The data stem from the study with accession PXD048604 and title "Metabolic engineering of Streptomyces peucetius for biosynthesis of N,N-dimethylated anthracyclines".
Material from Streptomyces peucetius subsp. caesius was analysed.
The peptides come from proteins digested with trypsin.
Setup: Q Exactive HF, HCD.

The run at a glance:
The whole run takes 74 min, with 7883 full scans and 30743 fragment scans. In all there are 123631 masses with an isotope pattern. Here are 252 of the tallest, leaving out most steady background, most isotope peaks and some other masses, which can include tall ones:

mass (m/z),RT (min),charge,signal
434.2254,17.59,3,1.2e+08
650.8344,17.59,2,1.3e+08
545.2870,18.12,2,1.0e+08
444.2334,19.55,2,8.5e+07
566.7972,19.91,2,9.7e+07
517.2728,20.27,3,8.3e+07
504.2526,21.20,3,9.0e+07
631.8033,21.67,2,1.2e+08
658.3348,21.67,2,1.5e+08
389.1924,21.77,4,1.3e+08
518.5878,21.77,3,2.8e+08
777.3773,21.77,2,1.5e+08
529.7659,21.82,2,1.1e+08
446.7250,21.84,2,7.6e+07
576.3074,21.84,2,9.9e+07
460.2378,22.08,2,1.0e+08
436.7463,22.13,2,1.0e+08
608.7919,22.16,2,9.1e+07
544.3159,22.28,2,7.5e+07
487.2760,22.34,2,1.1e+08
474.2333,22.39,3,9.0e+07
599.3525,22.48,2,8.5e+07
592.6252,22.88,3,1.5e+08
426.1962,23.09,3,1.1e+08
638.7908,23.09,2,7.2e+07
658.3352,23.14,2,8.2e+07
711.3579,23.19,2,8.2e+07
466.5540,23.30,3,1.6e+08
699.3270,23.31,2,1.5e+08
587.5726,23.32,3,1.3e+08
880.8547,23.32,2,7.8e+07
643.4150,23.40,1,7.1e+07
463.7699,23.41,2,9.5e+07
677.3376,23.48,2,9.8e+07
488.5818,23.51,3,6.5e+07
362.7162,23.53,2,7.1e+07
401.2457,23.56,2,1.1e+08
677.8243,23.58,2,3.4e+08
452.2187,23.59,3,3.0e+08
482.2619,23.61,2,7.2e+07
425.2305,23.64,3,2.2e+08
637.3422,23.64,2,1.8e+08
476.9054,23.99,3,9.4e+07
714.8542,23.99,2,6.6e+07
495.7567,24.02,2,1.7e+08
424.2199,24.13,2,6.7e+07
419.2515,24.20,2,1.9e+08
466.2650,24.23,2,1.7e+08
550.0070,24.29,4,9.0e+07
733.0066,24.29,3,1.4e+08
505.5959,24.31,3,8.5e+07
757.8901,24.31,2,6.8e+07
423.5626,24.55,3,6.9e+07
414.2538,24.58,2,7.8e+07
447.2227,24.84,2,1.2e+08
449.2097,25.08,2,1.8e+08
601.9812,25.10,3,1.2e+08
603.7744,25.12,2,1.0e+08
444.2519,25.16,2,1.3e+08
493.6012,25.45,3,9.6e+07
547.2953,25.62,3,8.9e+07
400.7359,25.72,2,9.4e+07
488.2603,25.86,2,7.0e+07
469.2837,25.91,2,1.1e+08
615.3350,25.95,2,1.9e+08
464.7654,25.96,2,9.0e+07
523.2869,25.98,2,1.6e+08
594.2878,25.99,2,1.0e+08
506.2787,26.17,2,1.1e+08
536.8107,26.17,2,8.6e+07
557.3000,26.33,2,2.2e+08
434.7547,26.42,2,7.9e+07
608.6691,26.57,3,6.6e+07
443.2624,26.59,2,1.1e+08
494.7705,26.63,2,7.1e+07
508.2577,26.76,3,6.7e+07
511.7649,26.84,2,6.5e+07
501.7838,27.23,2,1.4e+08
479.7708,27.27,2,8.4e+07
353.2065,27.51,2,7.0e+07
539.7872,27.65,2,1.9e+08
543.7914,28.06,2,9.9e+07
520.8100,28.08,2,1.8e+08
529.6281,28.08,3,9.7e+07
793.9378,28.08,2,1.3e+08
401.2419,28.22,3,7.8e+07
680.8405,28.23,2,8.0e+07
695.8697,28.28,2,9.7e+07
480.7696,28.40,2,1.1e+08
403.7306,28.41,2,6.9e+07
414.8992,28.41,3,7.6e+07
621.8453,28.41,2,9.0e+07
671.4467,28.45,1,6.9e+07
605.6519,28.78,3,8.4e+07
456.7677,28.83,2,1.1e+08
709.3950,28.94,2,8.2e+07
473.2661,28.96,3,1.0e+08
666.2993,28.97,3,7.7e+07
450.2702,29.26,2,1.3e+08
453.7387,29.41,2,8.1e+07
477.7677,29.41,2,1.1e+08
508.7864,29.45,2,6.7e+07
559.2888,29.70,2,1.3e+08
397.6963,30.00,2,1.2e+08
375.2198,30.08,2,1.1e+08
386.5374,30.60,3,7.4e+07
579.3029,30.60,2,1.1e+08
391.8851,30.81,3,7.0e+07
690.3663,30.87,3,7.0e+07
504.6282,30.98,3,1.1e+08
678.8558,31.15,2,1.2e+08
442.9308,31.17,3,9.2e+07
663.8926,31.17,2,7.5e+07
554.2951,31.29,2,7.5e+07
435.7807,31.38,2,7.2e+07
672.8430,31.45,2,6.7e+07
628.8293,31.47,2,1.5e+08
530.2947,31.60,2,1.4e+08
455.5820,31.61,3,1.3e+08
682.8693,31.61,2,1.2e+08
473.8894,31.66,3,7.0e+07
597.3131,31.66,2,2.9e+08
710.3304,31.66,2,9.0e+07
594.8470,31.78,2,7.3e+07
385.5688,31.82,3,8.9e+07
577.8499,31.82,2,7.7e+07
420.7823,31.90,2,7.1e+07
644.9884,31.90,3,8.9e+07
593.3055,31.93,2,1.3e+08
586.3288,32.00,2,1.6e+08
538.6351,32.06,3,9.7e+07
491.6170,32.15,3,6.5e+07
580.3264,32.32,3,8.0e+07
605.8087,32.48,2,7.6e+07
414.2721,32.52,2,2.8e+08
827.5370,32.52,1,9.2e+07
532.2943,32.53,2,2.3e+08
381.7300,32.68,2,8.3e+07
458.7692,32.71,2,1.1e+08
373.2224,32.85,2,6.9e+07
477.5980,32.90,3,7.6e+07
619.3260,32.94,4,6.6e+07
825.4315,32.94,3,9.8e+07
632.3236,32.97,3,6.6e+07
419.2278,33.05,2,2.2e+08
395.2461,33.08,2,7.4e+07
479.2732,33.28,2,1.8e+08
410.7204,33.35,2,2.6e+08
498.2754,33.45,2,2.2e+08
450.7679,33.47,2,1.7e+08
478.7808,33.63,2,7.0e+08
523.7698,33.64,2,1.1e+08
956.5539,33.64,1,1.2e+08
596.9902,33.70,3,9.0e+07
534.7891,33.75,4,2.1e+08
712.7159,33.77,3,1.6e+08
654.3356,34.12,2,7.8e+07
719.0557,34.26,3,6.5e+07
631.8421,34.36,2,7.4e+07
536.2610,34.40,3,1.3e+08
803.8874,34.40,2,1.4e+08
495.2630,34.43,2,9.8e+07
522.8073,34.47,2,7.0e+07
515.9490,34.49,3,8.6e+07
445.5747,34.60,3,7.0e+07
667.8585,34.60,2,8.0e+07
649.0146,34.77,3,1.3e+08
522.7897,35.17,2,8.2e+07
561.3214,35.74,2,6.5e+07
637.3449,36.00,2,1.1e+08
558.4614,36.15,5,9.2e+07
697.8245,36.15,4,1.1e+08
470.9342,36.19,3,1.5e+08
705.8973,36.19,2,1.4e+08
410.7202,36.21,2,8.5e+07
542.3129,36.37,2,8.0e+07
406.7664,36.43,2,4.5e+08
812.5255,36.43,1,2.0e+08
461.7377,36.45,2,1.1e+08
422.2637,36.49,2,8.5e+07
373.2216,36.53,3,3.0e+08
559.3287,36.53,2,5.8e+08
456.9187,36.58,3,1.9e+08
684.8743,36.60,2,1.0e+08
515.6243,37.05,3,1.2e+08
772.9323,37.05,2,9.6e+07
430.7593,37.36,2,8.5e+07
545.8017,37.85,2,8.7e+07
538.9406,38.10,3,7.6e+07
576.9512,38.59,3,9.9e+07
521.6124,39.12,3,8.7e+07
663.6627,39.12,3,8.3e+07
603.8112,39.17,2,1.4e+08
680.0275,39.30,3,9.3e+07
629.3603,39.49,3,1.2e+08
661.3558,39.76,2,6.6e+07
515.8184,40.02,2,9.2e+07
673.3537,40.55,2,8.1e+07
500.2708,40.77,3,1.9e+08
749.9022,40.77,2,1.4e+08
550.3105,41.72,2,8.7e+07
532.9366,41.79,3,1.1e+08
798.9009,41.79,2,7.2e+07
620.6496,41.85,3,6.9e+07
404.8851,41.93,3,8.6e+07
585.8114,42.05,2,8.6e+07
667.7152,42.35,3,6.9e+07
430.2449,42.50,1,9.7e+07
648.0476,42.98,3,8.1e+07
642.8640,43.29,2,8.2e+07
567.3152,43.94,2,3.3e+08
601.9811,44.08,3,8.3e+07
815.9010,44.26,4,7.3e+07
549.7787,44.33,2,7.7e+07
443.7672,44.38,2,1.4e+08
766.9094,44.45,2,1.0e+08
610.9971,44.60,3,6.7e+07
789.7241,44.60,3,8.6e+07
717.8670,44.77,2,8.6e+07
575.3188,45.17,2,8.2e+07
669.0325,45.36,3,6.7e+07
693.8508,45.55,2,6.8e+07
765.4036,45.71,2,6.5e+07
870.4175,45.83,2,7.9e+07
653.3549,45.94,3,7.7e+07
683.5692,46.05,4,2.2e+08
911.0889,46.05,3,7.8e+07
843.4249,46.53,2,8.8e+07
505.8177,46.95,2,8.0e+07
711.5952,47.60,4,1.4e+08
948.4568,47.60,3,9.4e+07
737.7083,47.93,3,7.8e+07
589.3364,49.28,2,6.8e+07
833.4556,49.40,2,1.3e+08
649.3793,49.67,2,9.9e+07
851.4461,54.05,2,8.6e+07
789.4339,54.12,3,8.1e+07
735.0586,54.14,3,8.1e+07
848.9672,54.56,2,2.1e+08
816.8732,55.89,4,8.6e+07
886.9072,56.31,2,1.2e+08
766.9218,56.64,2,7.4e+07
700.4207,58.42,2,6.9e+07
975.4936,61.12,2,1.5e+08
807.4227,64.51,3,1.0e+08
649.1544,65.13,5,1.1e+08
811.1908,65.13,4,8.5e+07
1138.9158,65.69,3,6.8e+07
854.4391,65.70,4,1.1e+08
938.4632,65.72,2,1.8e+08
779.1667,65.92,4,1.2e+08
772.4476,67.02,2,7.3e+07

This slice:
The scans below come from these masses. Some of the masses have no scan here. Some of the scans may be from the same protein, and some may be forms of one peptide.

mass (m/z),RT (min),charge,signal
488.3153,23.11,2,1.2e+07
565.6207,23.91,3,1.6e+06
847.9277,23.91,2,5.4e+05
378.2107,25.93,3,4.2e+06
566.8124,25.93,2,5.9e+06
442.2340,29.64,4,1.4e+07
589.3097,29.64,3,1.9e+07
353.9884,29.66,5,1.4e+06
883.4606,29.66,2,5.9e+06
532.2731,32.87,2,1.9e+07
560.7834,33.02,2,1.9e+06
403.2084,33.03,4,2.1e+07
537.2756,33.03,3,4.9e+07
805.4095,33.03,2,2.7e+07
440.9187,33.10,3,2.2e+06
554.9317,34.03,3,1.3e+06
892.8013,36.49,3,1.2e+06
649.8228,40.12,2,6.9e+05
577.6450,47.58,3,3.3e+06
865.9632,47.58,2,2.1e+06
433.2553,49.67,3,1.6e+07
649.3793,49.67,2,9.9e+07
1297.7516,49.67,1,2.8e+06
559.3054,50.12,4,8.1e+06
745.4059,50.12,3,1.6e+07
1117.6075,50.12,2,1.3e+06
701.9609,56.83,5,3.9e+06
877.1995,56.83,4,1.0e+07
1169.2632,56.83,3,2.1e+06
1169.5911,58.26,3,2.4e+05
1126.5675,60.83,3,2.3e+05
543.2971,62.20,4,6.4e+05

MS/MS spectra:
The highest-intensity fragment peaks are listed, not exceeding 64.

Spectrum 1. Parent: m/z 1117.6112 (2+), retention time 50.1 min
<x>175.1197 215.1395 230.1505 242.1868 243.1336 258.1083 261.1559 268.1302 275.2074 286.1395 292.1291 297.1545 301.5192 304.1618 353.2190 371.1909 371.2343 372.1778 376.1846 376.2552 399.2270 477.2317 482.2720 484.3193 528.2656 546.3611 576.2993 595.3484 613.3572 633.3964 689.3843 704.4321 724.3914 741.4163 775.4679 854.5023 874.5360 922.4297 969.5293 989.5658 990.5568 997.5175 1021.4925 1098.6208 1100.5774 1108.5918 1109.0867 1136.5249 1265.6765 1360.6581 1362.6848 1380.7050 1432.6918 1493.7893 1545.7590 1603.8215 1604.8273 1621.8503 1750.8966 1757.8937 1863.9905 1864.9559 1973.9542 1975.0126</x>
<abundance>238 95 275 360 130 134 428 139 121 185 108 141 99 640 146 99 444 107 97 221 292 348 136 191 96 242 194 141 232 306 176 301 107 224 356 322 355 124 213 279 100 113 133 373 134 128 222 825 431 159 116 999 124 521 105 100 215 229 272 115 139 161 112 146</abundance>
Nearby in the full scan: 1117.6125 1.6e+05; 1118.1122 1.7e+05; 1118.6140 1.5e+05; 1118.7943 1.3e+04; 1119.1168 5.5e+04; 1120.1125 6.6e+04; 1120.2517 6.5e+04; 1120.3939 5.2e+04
Peak identities:
y2	275.2074
y3	376.2552
y5	546.3611
y6	633.3964
y7	704.4321
y8	775.4679
y9	874.5360
y10	989.5658
y12	1265.6765
y13	1380.7050
y14	1493.7893
y15	1621.8503
y16	1750.8966
y17	1863.9905
b2	242.1868
b3	371.2343
b4	484.3193
b5	613.3572
b6	741.4163
b7	854.5023
b8	969.5293
b11	1360.6581
y13-H2O	1362.6848
y15-H2O	1603.8215
y15-NH3	1604.8273
y18-H2O	1975.0126
b3-H2O	353.2190
b5-H2O	595.3484
b6-NH3	724.3914
precursor-H2O^2	1108.5918
precursor-NH3^2	1109.0867
int LT	215.1395
int TK	230.1505
int EL	243.1336
int EQ	258.1083
int DVA	286.1395
int LEQ	371.1909
int ELE	372.1778
int IDF	376.1846
Call: LKELEQIDFEDVAASGLTKK
How sure: 0.90
Close rivals: none in contention
Source protein: Small ribosomal subunit protein uS2 (rpsB, A0ABY6ICF2)

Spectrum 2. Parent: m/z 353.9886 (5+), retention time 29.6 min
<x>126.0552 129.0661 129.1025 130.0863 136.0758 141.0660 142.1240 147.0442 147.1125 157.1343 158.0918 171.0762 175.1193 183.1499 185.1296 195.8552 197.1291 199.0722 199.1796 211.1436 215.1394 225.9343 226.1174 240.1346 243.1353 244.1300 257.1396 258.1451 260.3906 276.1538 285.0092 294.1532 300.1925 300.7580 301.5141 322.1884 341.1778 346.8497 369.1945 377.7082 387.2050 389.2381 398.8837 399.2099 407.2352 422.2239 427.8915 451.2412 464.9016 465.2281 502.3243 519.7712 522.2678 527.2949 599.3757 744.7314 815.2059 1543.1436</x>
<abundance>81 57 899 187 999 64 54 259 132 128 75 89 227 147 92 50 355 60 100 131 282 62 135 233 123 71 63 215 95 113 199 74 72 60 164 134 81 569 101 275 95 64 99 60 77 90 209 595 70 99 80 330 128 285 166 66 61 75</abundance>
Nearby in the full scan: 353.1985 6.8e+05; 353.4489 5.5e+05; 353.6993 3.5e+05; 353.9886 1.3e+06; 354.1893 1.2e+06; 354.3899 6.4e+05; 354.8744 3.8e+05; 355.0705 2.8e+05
Peak identities:
y1	175.1193
y6^2	377.7082
y7^2	451.2412
y8^2	519.7712
y8^3	346.8497
y10^3	398.8837
y11^3	427.8915
b2	243.1353
y1-NH3	158.0918
y6-NH3^2	369.1945
a2	215.1394
int SGV-H2O	226.1174
int SGV	244.1300
Call: ELLESGVHFGHQTRR
How sure: 0.99
Close rivals: none in contention
Source protein: Small ribosomal subunit protein uS2 (rpsB, A0ABY6ICF2)

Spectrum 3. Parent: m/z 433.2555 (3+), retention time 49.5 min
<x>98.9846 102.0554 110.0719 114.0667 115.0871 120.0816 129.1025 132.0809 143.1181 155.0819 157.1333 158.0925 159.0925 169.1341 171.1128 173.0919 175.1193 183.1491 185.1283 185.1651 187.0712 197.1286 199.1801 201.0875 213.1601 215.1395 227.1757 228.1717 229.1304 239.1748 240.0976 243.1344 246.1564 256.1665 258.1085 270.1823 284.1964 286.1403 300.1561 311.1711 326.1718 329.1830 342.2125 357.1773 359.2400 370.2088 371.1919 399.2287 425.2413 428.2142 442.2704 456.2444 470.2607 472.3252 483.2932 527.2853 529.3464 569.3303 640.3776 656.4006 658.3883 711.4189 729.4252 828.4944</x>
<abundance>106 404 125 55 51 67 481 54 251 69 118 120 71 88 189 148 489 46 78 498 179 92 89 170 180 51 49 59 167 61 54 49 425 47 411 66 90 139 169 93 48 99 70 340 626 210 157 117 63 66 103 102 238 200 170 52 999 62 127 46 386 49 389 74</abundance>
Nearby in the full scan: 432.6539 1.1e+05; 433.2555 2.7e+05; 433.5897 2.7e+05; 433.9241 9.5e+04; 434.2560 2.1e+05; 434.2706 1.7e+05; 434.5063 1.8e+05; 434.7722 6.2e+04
Peak identities:
y1	175.1193
y2	246.1564
y3	359.2400
y4	472.3252
y5	529.3464
y6	658.3883
y7	729.4252
y8	828.4944
b2	213.1601
b3	284.1964
b4	399.2287
b5	470.2607
b6	569.3303
y1-NH3	158.0925
y2-NH3	229.1304
y3-NH3	342.2125
y7-H2O	711.4189
a2	185.1651
int AV-CO	143.1181
int IA-CO	157.1333
int AV	171.1128
int AE-CO	173.0919
int IA	185.1283
int AD	187.0712
int LI-CO	199.1801
int AE	201.0875
int LI	227.1757
int ADA	258.1085
int DAV	286.1403
int IAD	300.1561
int ADAV	357.1773
int IADA	371.1919
immonium E	102.0554
Call: VIADAVAEGLIAR
How sure: 0.99
Close rivals: none in contention
Source protein: Small ribosomal subunit protein uS2 (rpsB, A0ABY6ICF2)

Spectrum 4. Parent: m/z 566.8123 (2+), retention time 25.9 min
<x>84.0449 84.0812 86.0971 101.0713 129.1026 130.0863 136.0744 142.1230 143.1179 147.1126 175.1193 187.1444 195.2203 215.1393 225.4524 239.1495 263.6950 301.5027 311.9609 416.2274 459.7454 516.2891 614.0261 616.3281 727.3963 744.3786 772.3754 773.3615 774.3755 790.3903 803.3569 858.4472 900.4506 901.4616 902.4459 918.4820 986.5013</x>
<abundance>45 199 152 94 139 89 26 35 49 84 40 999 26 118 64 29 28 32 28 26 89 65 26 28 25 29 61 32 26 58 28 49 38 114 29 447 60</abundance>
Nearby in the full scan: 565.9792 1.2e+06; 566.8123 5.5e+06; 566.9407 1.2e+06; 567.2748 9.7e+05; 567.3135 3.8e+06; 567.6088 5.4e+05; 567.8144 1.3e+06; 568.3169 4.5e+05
Peak identities:
y1	147.1126
y8	918.4820
y8^2	459.7454
y9^2	516.2891
b2	215.1393
b8	858.4472
b9	986.5013
y1-H2O	129.1026
y1-NH3	130.0863
y8-NH3	901.4616
a2	187.1444
immonium E-H2O	84.0449
immonium K-NH3	84.0812
immonium L/I	86.0971
immonium Q	101.0713
Call: TLGGIREMQK
How sure: 0.85
Close rivals: something unlisted (0.15)
Source protein: Small ribosomal subunit protein uS2 (rpsB, A0ABY6ICF2)

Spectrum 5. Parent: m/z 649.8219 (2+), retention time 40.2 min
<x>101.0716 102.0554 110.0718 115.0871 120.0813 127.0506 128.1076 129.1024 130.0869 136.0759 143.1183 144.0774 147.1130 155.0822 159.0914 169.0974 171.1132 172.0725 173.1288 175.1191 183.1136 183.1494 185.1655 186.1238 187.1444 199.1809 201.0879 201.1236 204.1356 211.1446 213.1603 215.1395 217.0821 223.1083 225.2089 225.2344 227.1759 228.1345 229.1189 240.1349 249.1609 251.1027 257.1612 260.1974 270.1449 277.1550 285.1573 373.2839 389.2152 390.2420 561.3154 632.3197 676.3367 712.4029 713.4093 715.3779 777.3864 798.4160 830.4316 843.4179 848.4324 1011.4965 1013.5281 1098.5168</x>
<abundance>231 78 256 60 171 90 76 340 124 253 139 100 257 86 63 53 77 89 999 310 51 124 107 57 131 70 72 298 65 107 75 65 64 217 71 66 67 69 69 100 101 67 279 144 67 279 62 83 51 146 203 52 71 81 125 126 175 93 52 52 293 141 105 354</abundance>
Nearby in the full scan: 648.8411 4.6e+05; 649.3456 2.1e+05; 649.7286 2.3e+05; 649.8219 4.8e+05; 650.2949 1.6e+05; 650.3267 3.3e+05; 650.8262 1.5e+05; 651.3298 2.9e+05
Peak identities:
y1	175.1191
y4	561.3154
y5	676.3367
y6	777.3864
y7	848.4324
y8	1011.4965
y9	1098.5168
b2	201.1236
y7-H2O	830.4316
b2-H2O	183.1136
b3-H2O	270.1449
a2	173.1288
immonium Y	136.0759
immonium W	159.0914
Call: TVSYATDVTWR
How sure: 0.99
Close rivals: none in contention

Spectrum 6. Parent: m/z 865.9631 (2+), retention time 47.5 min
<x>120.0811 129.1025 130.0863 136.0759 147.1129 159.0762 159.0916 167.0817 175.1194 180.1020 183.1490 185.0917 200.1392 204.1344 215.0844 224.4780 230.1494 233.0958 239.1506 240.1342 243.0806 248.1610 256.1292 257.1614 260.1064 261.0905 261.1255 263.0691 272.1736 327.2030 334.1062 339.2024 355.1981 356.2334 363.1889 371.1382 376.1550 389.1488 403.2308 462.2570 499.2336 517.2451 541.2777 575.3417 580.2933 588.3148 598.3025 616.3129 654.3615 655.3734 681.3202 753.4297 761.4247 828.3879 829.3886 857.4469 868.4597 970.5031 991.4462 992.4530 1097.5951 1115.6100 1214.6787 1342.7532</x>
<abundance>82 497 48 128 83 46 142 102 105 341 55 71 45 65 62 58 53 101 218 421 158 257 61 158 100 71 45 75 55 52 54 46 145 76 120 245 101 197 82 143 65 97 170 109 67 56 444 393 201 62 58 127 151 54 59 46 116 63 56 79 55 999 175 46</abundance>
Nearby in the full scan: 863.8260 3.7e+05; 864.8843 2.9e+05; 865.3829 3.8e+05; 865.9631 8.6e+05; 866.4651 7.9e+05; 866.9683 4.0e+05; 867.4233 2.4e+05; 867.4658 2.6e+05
Peak identities:
y1	147.1129
y2	248.1610
y3	363.1889
y4	462.2570
y5	575.3417
y6	761.4247
y10	1115.6100
y11	1214.6787
b2	261.0905
b3	389.1488
b4	517.2451
b5	616.3129
b9	970.5031
y1-H2O	129.1025
y1-NH3	130.0863
y2-H2O	230.1494
y10-H2O	1097.5951
b2-H2O	243.0806
b3-H2O	371.1382
b4-H2O	499.2336
b5-H2O	598.3025
a2	233.0958
a5	588.3148
precursor-NH3^2	857.4469
int SA	159.0762
int PS-H2O	167.0817
int PS	185.0917
int PSA	256.1292
int QK	257.1614
int MQ	260.1064
int VPSA	355.1981
int PSAVW	541.2777
int PSAVWI	654.3615
immonium W	159.0916
Call: EMQKVPSAVWIVDTK
How sure: 0.99
Close rivals: none in contention
Source protein: Small ribosomal subunit protein uS2 (rpsB, A0ABY6ICF2)
Further peaks fit a co-eluting peptide: LM[+15.9949]DAYQYFYDAQGK [z=2] - y2 204.1344, b2 261.1255, b3 376.1550, y4 403.2308, y6 681.3202, y7 828.3879, y8 991.4462

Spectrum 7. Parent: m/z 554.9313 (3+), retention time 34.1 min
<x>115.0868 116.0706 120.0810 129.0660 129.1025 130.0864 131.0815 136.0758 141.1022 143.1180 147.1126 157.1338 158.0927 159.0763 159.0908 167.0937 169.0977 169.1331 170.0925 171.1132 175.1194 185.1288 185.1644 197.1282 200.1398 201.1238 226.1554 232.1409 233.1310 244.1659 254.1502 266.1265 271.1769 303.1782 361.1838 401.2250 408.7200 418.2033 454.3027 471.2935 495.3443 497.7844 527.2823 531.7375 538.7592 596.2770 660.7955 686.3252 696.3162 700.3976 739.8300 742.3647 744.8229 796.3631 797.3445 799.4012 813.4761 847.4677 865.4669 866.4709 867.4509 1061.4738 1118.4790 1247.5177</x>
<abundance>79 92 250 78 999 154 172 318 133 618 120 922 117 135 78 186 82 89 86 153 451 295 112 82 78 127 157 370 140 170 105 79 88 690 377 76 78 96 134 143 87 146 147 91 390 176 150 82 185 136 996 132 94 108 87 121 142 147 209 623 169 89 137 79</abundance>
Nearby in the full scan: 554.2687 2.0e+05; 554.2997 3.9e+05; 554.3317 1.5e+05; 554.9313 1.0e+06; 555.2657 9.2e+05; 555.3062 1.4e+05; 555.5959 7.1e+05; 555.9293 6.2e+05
Peak identities:
y1	175.1194
y2	232.1409
y3	361.1838
y7^2	408.7200
y9^2	538.7592
y10^2	596.2770
y11^2	660.7955
y12^2	696.3162
y13^2	739.8300
b2	185.1288
y1-NH3	158.0927
y6-NH3	686.3252
y7-NH3	799.4012
b3-H2O	254.1502
a2	157.1338
a3	244.1659
Call: ALSAEDMEIARDEGR
How sure: 0.99
Close rivals: none in contention
Source protein: Dipeptidase (OGH68_13975, A0ABY6I6D4)

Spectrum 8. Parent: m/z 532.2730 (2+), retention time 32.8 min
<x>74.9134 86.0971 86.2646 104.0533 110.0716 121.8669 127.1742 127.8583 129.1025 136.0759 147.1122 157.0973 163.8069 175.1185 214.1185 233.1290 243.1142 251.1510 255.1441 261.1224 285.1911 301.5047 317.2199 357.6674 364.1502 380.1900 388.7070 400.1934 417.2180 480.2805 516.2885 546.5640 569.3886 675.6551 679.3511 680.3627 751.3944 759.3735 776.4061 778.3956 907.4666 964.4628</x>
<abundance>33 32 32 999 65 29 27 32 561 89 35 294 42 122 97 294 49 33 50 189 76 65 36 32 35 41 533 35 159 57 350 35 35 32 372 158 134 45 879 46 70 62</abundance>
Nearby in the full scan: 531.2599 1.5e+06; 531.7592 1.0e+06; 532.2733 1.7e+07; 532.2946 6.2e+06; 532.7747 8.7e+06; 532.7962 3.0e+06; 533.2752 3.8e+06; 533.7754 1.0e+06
Peak identities:
y1	175.1185
y3	417.2180
y4	516.2885
y5	679.3511
y6	776.4061
y6^2	388.7070
y8	964.4628
b2	157.0973
y3-NH3	400.1934
y6-NH3	759.3735
y6-NH3^2	380.1900
a2	129.1025
int PY-CO	233.1290
int PY	261.1224
immonium M	104.0533
immonium Y	136.0759
Call: VGMPYVNQR
How sure: 0.99
Close rivals: none in contention
Source protein: Small ribosomal subunit protein uS2 (rpsB, A0ABY6ICF2)
Further peaks fit a co-eluting peptide: GVGVAAEYAVK [z=2] - y1 147.1122, b3 214.1185, y3 317.2199, y4 480.2805, y6 680.3627, y7 751.3944

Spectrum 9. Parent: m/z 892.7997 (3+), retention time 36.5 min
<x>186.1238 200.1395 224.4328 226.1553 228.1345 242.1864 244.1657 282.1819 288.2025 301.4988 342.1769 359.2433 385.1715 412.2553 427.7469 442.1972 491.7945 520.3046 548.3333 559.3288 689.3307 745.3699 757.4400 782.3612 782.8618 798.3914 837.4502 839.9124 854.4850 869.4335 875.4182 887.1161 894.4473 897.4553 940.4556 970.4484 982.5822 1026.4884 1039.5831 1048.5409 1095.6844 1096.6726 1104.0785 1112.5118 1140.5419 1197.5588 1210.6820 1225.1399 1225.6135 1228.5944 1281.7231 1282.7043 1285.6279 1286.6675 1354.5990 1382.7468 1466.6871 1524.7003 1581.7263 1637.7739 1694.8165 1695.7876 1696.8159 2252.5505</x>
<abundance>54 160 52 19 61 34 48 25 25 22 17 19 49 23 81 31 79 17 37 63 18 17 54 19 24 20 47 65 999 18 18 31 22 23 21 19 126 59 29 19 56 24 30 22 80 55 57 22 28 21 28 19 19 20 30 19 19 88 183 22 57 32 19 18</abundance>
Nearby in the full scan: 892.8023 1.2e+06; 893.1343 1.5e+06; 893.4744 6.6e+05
Peak identities: nothing assigned
Call: unknown

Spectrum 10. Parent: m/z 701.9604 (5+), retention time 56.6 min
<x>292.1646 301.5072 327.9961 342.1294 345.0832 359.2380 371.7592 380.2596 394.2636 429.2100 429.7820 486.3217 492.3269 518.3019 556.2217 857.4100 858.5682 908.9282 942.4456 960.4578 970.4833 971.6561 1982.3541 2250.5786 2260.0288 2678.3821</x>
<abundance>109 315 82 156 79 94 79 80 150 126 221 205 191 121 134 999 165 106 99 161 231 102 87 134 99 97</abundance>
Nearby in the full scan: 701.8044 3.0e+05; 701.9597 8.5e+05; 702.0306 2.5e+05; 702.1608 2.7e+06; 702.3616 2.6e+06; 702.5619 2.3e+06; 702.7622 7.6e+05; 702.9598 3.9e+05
Peak identities:
y3	359.2380
y8	857.4100
y8^2	429.2100
y9	970.4833
y16^2	908.9282
b4	492.3269
b7^2	394.2636
b8	858.5682
b8^2	429.7820
b9	971.6561
b9^2	486.3217
int YK	292.1646
int PDE	342.1294
int PDEVD	556.2217
Call: KLHIPVVAILDTNC[+57.0215]DPDEVDYKIPGNDDAIR
How sure: 0.90
Close rivals: none in contention
Source protein: Small ribosomal subunit protein uS2 (rpsB, A0ABY6ICF2)

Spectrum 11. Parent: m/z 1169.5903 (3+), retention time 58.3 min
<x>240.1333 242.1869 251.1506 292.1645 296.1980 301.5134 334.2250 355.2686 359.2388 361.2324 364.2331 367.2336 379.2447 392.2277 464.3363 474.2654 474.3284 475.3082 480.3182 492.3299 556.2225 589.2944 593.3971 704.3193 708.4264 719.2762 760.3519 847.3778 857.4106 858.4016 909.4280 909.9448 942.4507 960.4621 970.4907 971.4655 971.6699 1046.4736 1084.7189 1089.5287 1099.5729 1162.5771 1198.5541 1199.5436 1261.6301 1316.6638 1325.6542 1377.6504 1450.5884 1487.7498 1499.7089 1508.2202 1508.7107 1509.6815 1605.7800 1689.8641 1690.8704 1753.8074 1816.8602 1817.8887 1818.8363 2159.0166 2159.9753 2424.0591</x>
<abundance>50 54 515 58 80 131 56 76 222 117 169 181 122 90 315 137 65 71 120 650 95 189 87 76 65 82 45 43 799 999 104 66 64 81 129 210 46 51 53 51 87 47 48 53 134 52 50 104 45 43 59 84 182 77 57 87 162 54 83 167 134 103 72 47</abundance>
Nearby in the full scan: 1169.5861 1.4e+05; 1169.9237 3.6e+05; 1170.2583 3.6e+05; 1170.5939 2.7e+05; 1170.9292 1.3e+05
Compared with scan 10, the neutral mass is about 0.98 Da heavier. Recurring here: scan 10's b4, y3, y8 and y9.
Peak identities:
y3	359.2388
y4	474.2654
y5	589.2944
y7	760.3519
y8	857.4106
y9	970.4907
y11	1261.6301
y16	1816.8602
y18^2	1046.4736
y27^2	1508.2202
b2	242.1869
b3	379.2447
b4	492.3299
b10	1084.7189
b13^2	708.4264
b15	1690.8704
b23^2	1325.6542
y27-NH3^2	1499.7089
b3-H2O	361.2324
b4-NH3	475.3082
b23-H2O^2	1316.6638
b27-NH3^2	1508.7107
a4	464.3363
int LH	251.1506
int YK	292.1645
int PVV	296.1980
int LHI	364.2331
int PVVA	367.2336
int PVVAI	480.3182
int PDEVD	556.2225
int PVVAIL	593.3971
Call: KLHIPVVAILDTN[+0.9840]C[+57.0215]DPDEVDYKIPGNDDAIR
How sure: 0.65
Close rivals: KLHIPVVAILDTNC[+57.0215]DPDEVDYKIPGN[+0.9840]DDAIR (0.15); something unlisted (0.20)
Localization is not certain.
Source protein: Small ribosomal subunit protein uS2 (rpsB, A0ABY6ICF2), if the peptide is right

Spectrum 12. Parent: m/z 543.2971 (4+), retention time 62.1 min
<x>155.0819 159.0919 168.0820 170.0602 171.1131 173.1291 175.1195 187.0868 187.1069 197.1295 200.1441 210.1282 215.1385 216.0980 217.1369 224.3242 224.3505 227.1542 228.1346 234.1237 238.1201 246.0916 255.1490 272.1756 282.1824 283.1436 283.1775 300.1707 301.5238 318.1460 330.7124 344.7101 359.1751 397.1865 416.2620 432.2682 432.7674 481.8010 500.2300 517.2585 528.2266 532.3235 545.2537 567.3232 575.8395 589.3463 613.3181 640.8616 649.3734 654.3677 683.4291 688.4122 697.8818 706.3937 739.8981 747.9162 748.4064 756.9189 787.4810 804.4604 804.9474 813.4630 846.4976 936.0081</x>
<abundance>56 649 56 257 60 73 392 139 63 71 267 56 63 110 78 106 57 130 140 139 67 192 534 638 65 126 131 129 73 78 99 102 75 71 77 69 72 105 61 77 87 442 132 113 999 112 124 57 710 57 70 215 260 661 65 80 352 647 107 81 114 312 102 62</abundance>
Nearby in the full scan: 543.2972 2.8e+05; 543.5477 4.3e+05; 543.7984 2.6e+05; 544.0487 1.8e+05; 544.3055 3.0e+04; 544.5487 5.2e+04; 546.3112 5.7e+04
Peak identities:
y1	175.1195
y3	416.2620
y6^2	432.2682
y7^2	481.8010
y8^2	532.3235
y9^2	575.8395
y10^2	649.3734
y11^2	706.3937
y12^2	756.9189
y13^2	813.4630
y16^2	936.0081
b2	300.1707
b5	545.2537
y5-NH3	683.4291
y6-NH3	846.4976
y9-NH3^2	567.3232
y10-NH3^2	640.8616
y11-NH3^2	697.8818
y12-H2O^2	747.9162
y12-NH3^2	748.4064
y13-H2O^2	804.4604
y13-NH3^2	804.9474
a2	272.1756
a5	517.2585
int LG	171.1131
int LT-H2O	197.1295
int LT	215.1385
int TN	216.0980
int LGG	228.1346
int GGM	246.0916
int LGGM	359.1751
immonium W	159.0919
y6^2 13C	432.7674
Call: WLGGMLTNFSTVYKRLQR
How sure: 0.99
Close rivals: none in contention
Source protein: Small ribosomal subunit protein uS2 (rpsB, A0ABY6ICF2)

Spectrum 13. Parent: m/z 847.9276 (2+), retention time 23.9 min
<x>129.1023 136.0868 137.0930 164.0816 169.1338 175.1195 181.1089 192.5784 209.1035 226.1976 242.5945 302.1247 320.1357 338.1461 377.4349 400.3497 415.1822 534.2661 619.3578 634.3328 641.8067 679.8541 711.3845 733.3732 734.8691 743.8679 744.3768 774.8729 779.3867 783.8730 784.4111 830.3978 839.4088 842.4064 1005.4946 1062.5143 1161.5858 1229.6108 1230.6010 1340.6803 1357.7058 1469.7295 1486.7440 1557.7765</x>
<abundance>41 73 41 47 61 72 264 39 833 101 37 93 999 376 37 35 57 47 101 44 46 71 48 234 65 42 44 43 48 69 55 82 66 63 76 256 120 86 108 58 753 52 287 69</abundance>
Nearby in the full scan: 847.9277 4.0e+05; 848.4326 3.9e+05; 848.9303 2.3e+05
Peak identities:
y6	711.3845
y8	1005.4946
y9	1062.5143
y10	1161.5858
y12	1357.7058
y13	1486.7440
y14	1557.7765
y14^2	779.3867
b2	209.1035
b3	338.1461
b5	534.2661
b14^2	774.8729
y1-H2O	129.1023
y12-NH3	1340.6803
y13-NH3	1469.7295
y13-H2O^2	734.8691
b3-H2O	320.1357
a2	181.1089
precursor-NH3^2	839.4088
Call: HAEPVVGYMHRGAE[+14.0157]K
How sure: 0.50
Close rivals: HAEPVVGYMHR[+14.0157]GAEK (0.40); something unlisted (0.10)
Localization is not certain.

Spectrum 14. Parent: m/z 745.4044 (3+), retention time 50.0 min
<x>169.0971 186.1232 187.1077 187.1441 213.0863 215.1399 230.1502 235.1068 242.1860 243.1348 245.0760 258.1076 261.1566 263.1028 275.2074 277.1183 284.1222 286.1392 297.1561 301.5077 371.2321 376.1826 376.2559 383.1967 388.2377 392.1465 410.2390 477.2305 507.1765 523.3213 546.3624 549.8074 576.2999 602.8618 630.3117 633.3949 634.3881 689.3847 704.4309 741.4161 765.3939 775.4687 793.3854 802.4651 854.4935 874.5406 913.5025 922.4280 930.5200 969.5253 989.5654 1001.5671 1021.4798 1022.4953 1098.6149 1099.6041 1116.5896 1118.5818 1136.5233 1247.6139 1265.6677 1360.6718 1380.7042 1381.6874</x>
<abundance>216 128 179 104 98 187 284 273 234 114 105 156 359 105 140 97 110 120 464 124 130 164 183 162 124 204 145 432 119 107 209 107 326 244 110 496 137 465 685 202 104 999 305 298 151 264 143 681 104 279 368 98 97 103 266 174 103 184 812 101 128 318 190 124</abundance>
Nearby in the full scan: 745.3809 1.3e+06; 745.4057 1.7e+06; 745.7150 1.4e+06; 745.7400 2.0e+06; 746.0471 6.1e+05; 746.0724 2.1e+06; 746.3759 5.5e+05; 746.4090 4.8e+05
The same neutral mass as scan 1, in a different charge state and at about the same time. Shared peaks include scan 1's y5, y6, y7, y8, y9, y10, y12 and y13.
Peak identities:
y2	275.2074
y3	376.2559
y5	546.3624
y6	633.3949
y7	704.4309
y8	775.4687
y8^2	388.2377
y9	874.5406
y10	989.5654
y12	1265.6677
y13	1380.7042
b2	242.1860
b3	371.2321
b6	741.4161
b7	854.4935
b8	969.5253
b9	1116.5896
b11	1360.6718
int DVA	286.1392
int DFE	392.1465
int DFED	507.1765
Call: LKELEQIDFEDVAASGLTKK
How sure: 0.99
Close rivals: none in contention
Source protein: Small ribosomal subunit protein uS2 (rpsB, A0ABY6ICF2)

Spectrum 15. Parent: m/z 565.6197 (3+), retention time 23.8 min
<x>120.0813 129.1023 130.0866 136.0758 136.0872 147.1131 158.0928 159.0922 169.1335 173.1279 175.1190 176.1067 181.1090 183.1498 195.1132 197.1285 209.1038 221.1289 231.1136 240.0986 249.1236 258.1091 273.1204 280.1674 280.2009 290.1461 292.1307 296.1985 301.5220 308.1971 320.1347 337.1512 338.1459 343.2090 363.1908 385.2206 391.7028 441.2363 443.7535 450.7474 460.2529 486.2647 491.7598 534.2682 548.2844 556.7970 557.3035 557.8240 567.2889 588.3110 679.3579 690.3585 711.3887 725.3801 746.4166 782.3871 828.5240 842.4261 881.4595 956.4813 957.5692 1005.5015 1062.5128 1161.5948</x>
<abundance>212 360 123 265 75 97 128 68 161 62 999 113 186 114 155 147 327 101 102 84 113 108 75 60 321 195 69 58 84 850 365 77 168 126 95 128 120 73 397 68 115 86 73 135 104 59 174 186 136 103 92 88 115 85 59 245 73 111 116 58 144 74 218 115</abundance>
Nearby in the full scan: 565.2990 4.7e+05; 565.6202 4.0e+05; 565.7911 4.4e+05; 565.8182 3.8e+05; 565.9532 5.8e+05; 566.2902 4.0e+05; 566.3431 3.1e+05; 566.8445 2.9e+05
Peak identities:
y1	147.1131
y3^2	181.1090
y6	711.3887
y7	842.4261
y8	1005.5015
y9	1062.5128
y10	1161.5948
y12^2	679.3579
b2	209.1038
b3	338.1459
b5	534.2682
b7	690.3585
y1-H2O	129.1023
y1-NH3	130.0866
y5-NH3	557.3035
b3-H2O	320.1347
int PVV	296.1985
immonium Y	136.0758
Call: HAEPVVGYMHRGAE[+14.0157]K
How sure: 0.50
Close rivals: HAEPVVGYMHR[+14.0157]GAEK (0.40); something unlisted (0.10)
Localization is not certain.

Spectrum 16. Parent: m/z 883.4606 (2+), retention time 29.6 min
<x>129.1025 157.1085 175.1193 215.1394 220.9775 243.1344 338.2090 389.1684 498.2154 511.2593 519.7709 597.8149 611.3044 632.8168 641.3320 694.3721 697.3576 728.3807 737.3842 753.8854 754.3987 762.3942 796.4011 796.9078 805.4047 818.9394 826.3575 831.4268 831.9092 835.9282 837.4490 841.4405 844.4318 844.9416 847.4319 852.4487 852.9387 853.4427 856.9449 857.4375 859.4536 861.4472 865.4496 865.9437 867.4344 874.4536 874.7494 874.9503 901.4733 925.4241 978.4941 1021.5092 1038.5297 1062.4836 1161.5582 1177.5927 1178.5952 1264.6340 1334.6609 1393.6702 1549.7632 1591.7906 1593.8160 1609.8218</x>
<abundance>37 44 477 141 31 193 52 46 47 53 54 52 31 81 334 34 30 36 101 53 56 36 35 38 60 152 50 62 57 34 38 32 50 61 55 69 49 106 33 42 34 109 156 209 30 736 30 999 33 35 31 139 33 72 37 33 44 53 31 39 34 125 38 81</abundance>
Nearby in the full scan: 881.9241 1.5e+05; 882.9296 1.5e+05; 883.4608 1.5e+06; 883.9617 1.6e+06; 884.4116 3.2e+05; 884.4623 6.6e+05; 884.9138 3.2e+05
Same neutral mass as scan 2, in a different charge state and at about the same time. Shared peaks include that scan's b2, y1 and y8^2.
Peak identities:
y1	175.1193
y6	754.3987
y7	901.4733
y8	1038.5297
y8^2	519.7709
y10^2	597.8149
y11^2	641.3320
y13^2	762.3942
y14^2	818.9394
b2	243.1344
b7	728.3807
b8	865.4496
b12	1334.6609
b14	1591.7906
b14^2	796.4011
y1-H2O	157.1085
y6-NH3	737.3842
y8-NH3	1021.5092
y8-NH3^2	511.2593
y10-NH3	1177.5927
y11-NH3	1264.6340
y11-NH3^2	632.8168
y12-NH3	1393.6702
y13-NH3^2	753.8854
b3-H2O	338.2090
b6-H2O	611.3044
b8-H2O	847.4319
a2	215.1394
a8	837.4490
precursor-H2O^2	874.4536
precursor-NH3^2	874.9503
b14^2 13C	796.9078
y10-NH3 13C	1178.5952
Call: ELLESGVHFGHQTRR
How sure: 0.99
Close rivals: none in contention
Source protein: Small ribosomal subunit protein uS2 (rpsB, A0ABY6ICF2)

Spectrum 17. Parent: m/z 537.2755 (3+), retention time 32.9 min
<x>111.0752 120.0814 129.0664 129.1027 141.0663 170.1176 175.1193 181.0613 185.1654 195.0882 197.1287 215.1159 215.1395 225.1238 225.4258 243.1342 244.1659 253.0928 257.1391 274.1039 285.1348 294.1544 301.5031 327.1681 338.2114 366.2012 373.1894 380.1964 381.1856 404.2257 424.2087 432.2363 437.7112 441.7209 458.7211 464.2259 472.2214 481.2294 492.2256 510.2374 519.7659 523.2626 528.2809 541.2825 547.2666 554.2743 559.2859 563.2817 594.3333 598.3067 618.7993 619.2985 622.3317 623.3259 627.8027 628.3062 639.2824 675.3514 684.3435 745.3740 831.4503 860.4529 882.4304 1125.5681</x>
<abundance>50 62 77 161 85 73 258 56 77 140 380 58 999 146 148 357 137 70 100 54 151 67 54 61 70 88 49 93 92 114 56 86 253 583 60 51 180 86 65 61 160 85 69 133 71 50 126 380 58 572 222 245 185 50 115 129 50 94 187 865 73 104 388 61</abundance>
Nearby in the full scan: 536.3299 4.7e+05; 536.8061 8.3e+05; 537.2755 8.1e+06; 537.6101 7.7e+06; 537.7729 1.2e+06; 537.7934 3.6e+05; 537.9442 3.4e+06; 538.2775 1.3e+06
Against scan 2, this peptide measures about 156.10 Da lighter. The peaks in common include that scan's b2 and y1. Moved by the same mass, divided by the ion's charge: scan 2's y7^2 to 373.1894 (y6^2 here), y8^2 to 441.7209 (y7^2 here).
Peak identities:
y1	175.1193
y3	404.2257
y4	541.2825
y5	598.3067
y6	745.3740
y6^2	373.1894
y7	882.4304
y7^2	441.7209
y9^2	519.7659
y10^2	563.2817
y11^2	627.8027
y12^2	684.3435
b2	243.1342
y11-H2O^2	618.7993
b2-H2O	225.1238
b3-H2O	338.2114
a2	215.1395
int GH	195.0882
int HF-CO	257.1391
int ESG	274.1039
int HF	285.1348
int GVH	294.1544
int SGVH	381.1856
immonium F	120.0814
y11-H2O^2 13C	619.2985
y11^2 13C	628.3062
Call: ELLESGVHFGHQTR
How sure: 0.99
Close rivals: none in contention
Source protein: Small ribosomal subunit protein uS2 (rpsB, A0ABY6ICF2)

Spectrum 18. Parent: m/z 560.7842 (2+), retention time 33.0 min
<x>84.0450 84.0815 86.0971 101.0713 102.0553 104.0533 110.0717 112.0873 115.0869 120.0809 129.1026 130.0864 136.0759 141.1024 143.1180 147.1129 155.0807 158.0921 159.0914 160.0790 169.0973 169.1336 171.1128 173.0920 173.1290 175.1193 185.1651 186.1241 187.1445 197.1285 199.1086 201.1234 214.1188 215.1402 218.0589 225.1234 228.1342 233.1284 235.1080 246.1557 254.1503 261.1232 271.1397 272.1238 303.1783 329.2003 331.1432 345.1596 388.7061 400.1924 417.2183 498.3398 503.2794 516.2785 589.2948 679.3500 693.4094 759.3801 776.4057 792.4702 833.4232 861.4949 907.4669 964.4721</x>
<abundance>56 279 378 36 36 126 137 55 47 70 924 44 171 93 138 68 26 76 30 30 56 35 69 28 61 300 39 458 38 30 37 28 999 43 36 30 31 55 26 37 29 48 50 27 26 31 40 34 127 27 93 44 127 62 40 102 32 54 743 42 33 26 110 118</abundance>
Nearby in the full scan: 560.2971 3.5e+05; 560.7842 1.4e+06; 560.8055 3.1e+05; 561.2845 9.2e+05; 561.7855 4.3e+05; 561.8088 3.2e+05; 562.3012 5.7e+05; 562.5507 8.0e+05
Against scan 8, this peptide measures about 57.02 Da heavier. The peaks in common include scan 8's y1, y3, y5, y6, y6^2 and y8. Shifted by that mass: scan 8's b2 to 214.1188.
Peak identities:
y1	175.1193
y2	303.1783
y3	417.2183
y5	679.3500
y6	776.4057
y6^2	388.7061
y8	964.4721
b2	214.1188
b3	345.1596
y1-NH3	158.0921
y3-NH3	400.1924
y6-NH3	759.3801
a1	129.1026
a2	186.1241
int PY-CO	233.1284
int PY	261.1232
immonium Q-NH3	84.0450
immonium Q	101.0713
immonium M	104.0533
immonium R-NH3	112.0873
immonium Y	136.0759
Call: [+57.0215]-VGMPYVNQR
How sure: 0.85
Close rivals: something unlisted (0.15)
Source protein: Small ribosomal subunit protein uS2 (rpsB, A0ABY6ICF2)

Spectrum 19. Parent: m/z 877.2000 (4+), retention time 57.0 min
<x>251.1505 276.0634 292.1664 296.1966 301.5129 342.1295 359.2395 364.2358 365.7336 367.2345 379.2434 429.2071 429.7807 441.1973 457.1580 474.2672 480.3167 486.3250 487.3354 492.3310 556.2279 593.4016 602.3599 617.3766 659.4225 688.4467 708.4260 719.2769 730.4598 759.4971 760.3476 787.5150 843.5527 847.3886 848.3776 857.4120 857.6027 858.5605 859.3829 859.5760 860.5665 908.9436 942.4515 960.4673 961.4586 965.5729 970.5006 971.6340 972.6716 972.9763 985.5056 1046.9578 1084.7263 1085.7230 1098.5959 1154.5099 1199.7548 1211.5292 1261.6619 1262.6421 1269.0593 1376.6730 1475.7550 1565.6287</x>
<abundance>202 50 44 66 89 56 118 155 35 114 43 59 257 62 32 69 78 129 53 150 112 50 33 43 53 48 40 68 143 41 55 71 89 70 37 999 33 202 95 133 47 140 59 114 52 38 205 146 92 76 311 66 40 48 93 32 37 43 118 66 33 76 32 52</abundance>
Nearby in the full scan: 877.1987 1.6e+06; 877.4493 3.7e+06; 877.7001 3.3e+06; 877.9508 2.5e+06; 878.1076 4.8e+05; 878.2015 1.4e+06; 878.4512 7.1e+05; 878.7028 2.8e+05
The same neutral mass as scan 10, at another charge and at about the same time. The peaks in common include that scan's b8^2, b9, b9^2, y3, y8, y8^2, y9 and y16^2.
Peak identities:
y3	359.2395
y4	474.2672
y7	760.3476
y8	857.4120
y8^2	429.2071
y9	970.5006
y10	1098.5959
y11	1261.6619
y12	1376.6730
y13	1475.7550
y16^2	908.9436
y21^2	1211.5292
b3	379.2434
b4	492.3310
b6	688.4467
b7	787.5150
b8	858.5605
b8^2	429.7807
b9	971.6340
b9^2	486.3250
b10	1084.7263
b11	1199.7548
int LH	251.1505
int C[+57.0215]D	276.0634
int YK	292.1664
int PVV	296.1966
int PDE	342.1295
int LHI	364.2358
int PVVA	367.2345
int PDEV	441.1973
int DPDE	457.1580
int PVVAI	480.3167
int PDEVD	556.2279
int PVVAIL	593.4016
b10 13C	1085.7230
Call: KLHIPVVAILDTNC[+57.0215]DPDEVDYKIPGNDDAIR
How sure: 0.99
Close rivals: none in contention
Source protein: Small ribosomal subunit protein uS2 (rpsB, A0ABY6ICF2)

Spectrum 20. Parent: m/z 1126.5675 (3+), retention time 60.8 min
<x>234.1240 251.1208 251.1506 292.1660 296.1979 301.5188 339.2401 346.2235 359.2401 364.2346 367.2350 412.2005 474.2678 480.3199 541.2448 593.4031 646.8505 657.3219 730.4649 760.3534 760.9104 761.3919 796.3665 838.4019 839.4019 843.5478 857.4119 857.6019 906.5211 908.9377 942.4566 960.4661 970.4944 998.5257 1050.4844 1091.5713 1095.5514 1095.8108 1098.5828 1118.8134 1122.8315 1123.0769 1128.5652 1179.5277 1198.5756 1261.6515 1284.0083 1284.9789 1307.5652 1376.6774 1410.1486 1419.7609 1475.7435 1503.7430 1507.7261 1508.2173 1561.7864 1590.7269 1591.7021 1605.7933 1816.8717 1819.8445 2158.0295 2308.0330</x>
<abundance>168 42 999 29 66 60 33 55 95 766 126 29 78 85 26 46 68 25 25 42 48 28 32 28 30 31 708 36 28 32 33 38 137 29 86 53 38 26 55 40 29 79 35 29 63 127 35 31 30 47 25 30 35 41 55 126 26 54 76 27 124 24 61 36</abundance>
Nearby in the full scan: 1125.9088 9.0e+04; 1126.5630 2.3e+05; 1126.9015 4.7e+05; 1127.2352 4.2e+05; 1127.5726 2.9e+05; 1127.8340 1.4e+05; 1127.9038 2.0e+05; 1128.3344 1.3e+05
Relative to scan 10, this peptide measures about 128.08 Da lighter. Recurring here: that scan's y3, y8, y9 and y16^2. Moved by the same mass: that scan's b4 to 364.2346 (b3 here).
Peak identities:
y3	359.2401
y4	474.2678
y7	760.3534
y8	857.4119
y9	970.4944
y10	1098.5828
y11	1261.6515
y12	1376.6774
y13	1475.7435
y16	1816.8717
y16^2	908.9377
y27^2	1507.7261
b2	251.1506
b3	364.2346
b7	730.4649
b8	843.5478
b14	1561.7864
y8-H2O	839.4019
b3-H2O	346.2235
int YK	292.1660
int PVV	296.1979
int KIP	339.2401
int PVVA	367.2350
int PVVAI	480.3199
int PVVAIL	593.4031
y27^2 13C	1508.2173
Call: LHIPVVAILDTNC[+57.0215]DPDEVDYKIPGNDDAIR
How sure: 0.90
Close rivals: none in contention
Source protein: Small ribosomal subunit protein uS2 (rpsB, A0ABY6ICF2)

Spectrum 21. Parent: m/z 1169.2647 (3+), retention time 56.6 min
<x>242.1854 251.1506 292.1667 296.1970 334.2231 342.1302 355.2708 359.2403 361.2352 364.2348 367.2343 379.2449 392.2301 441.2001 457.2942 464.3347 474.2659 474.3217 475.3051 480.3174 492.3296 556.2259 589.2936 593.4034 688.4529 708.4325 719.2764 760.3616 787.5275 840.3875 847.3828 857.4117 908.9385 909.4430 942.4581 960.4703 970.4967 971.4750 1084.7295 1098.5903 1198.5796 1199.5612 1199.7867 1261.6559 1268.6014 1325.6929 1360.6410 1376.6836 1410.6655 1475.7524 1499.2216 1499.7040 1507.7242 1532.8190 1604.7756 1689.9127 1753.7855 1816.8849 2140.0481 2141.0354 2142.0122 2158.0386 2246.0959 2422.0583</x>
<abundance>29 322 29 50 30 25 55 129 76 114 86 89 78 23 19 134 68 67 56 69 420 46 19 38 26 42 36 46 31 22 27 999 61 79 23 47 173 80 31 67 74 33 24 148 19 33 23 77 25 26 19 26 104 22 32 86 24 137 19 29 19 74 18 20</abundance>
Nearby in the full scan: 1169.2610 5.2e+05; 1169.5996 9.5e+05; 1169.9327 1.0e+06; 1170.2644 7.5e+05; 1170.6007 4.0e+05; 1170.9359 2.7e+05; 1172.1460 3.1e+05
The same neutral mass as scan 19, in a different charge state and at about the same time. Recurring here: that scan's y7, y8, y9, y10, y11, y12, y13 and y16^2.
Peak identities:
y3	359.2403
y4	474.2659
y5	589.2936
y7	760.3616
y8	857.4117
y9	970.4967
y10	1098.5903
y11	1261.6559
y12	1376.6836
y13	1475.7524
y14	1604.7756
y16	1816.8849
y16^2	908.9385
y21	2422.0583
y27^2	1507.7242
b2	242.1854
b3	379.2449
b4	492.3296
b6	688.4529
b7	787.5275
b10	1084.7295
b15	1689.9127
y8-NH3	840.3875
y27-NH3^2	1499.2216
b3-H2O	361.2352
b4-H2O	474.3217
b4-NH3	475.3051
a4	464.3347
int LH	251.1506
int YK	292.1667
int PVV	296.1970
int PDE	342.1302
int LHI	364.2348
int PVVA	367.2343
int PDEV	441.2001
int PVVAI	480.3174
int PDEVD	556.2259
int PVVAIL	593.4034
y16^2 13C	909.4430
Call: KLHIPVVAILDTNC[+57.0215]DPDEVDYKIPGNDDAIR
How sure: 0.99
Close rivals: none in contention
Source protein: Small ribosomal subunit protein uS2 (rpsB, A0ABY6ICF2)

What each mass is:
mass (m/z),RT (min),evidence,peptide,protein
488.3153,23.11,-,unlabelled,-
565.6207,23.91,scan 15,HAEPVVGYMHRGAE[+14.0157]K (site uncertain),-
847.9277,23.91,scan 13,HAEPVVGYMHRGAE[+14.0157]K (site uncertain),-
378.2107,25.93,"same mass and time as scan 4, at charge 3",TLGGIREMQK,rpsB
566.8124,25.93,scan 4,TLGGIREMQK,rpsB
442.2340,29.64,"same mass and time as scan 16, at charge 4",ELLESGVHFGHQTRR,rpsB
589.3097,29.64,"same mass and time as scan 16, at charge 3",ELLESGVHFGHQTRR,rpsB
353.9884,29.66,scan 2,ELLESGVHFGHQTRR,rpsB
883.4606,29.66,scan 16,ELLESGVHFGHQTRR,rpsB
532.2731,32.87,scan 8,VGMPYVNQR,rpsB
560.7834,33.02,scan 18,[+57.0215]-VGMPYVNQR,rpsB
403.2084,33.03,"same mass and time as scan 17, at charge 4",ELLESGVHFGHQTR,rpsB
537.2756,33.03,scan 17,ELLESGVHFGHQTR,rpsB
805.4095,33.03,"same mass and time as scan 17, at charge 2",ELLESGVHFGHQTR,rpsB
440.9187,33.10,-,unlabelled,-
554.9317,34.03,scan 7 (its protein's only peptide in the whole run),ALSAEDMEIARDEGR,Dipeptidase (A0ABY6I6D4) (rests on one peptide)
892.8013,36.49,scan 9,unlabelled,-
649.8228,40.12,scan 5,TVSYATDVTWR,-
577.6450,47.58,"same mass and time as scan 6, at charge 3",EMQKVPSAVWIVDTK,rpsB
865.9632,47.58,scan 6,EMQKVPSAVWIVDTK,rpsB
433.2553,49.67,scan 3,VIADAVAEGLIAR,rpsB
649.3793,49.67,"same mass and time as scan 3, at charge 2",VIADAVAEGLIAR,rpsB
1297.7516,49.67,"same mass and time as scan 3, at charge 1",VIADAVAEGLIAR,rpsB
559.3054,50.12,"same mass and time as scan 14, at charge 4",LKELEQIDFEDVAASGLTKK,rpsB
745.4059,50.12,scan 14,LKELEQIDFEDVAASGLTKK,rpsB
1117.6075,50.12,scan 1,LKELEQIDFEDVAASGLTKK,rpsB
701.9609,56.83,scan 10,KLHIPVVAILDTNC[+57.0215]DPDEVDYKIPGNDDAIR,rpsB
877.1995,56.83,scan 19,KLHIPVVAILDTNC[+57.0215]DPDEVDYKIPGNDDAIR,rpsB
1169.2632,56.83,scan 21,KLHIPVVAILDTNC[+57.0215]DPDEVDYKIPGNDDAIR,rpsB
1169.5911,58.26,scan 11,KLHIPVVAILDTN[+0.9840]C[+57.0215]DPDEVDYKIPGNDDAIR (uncertain),"rpsB, if the peptide is right"
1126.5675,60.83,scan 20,LHIPVVAILDTNC[+57.0215]DPDEVDYKIPGNDDAIR,rpsB
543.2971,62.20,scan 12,WLGGMLTNFSTVYKRLQR,rpsB

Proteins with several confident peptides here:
- Scans 1, 2, 3, 4, 6, 8, 10, 12, 14, 16, 17, 18, 19, 20 and 21: 10 peptides of Small ribosomal subunit protein uS2 (rpsB, A0ABY6ICF2). These scans cover residues 8-22, 87-133, 148-168, 179-209 and 217-229 of its 300 residues. Scan 11 may belong here too.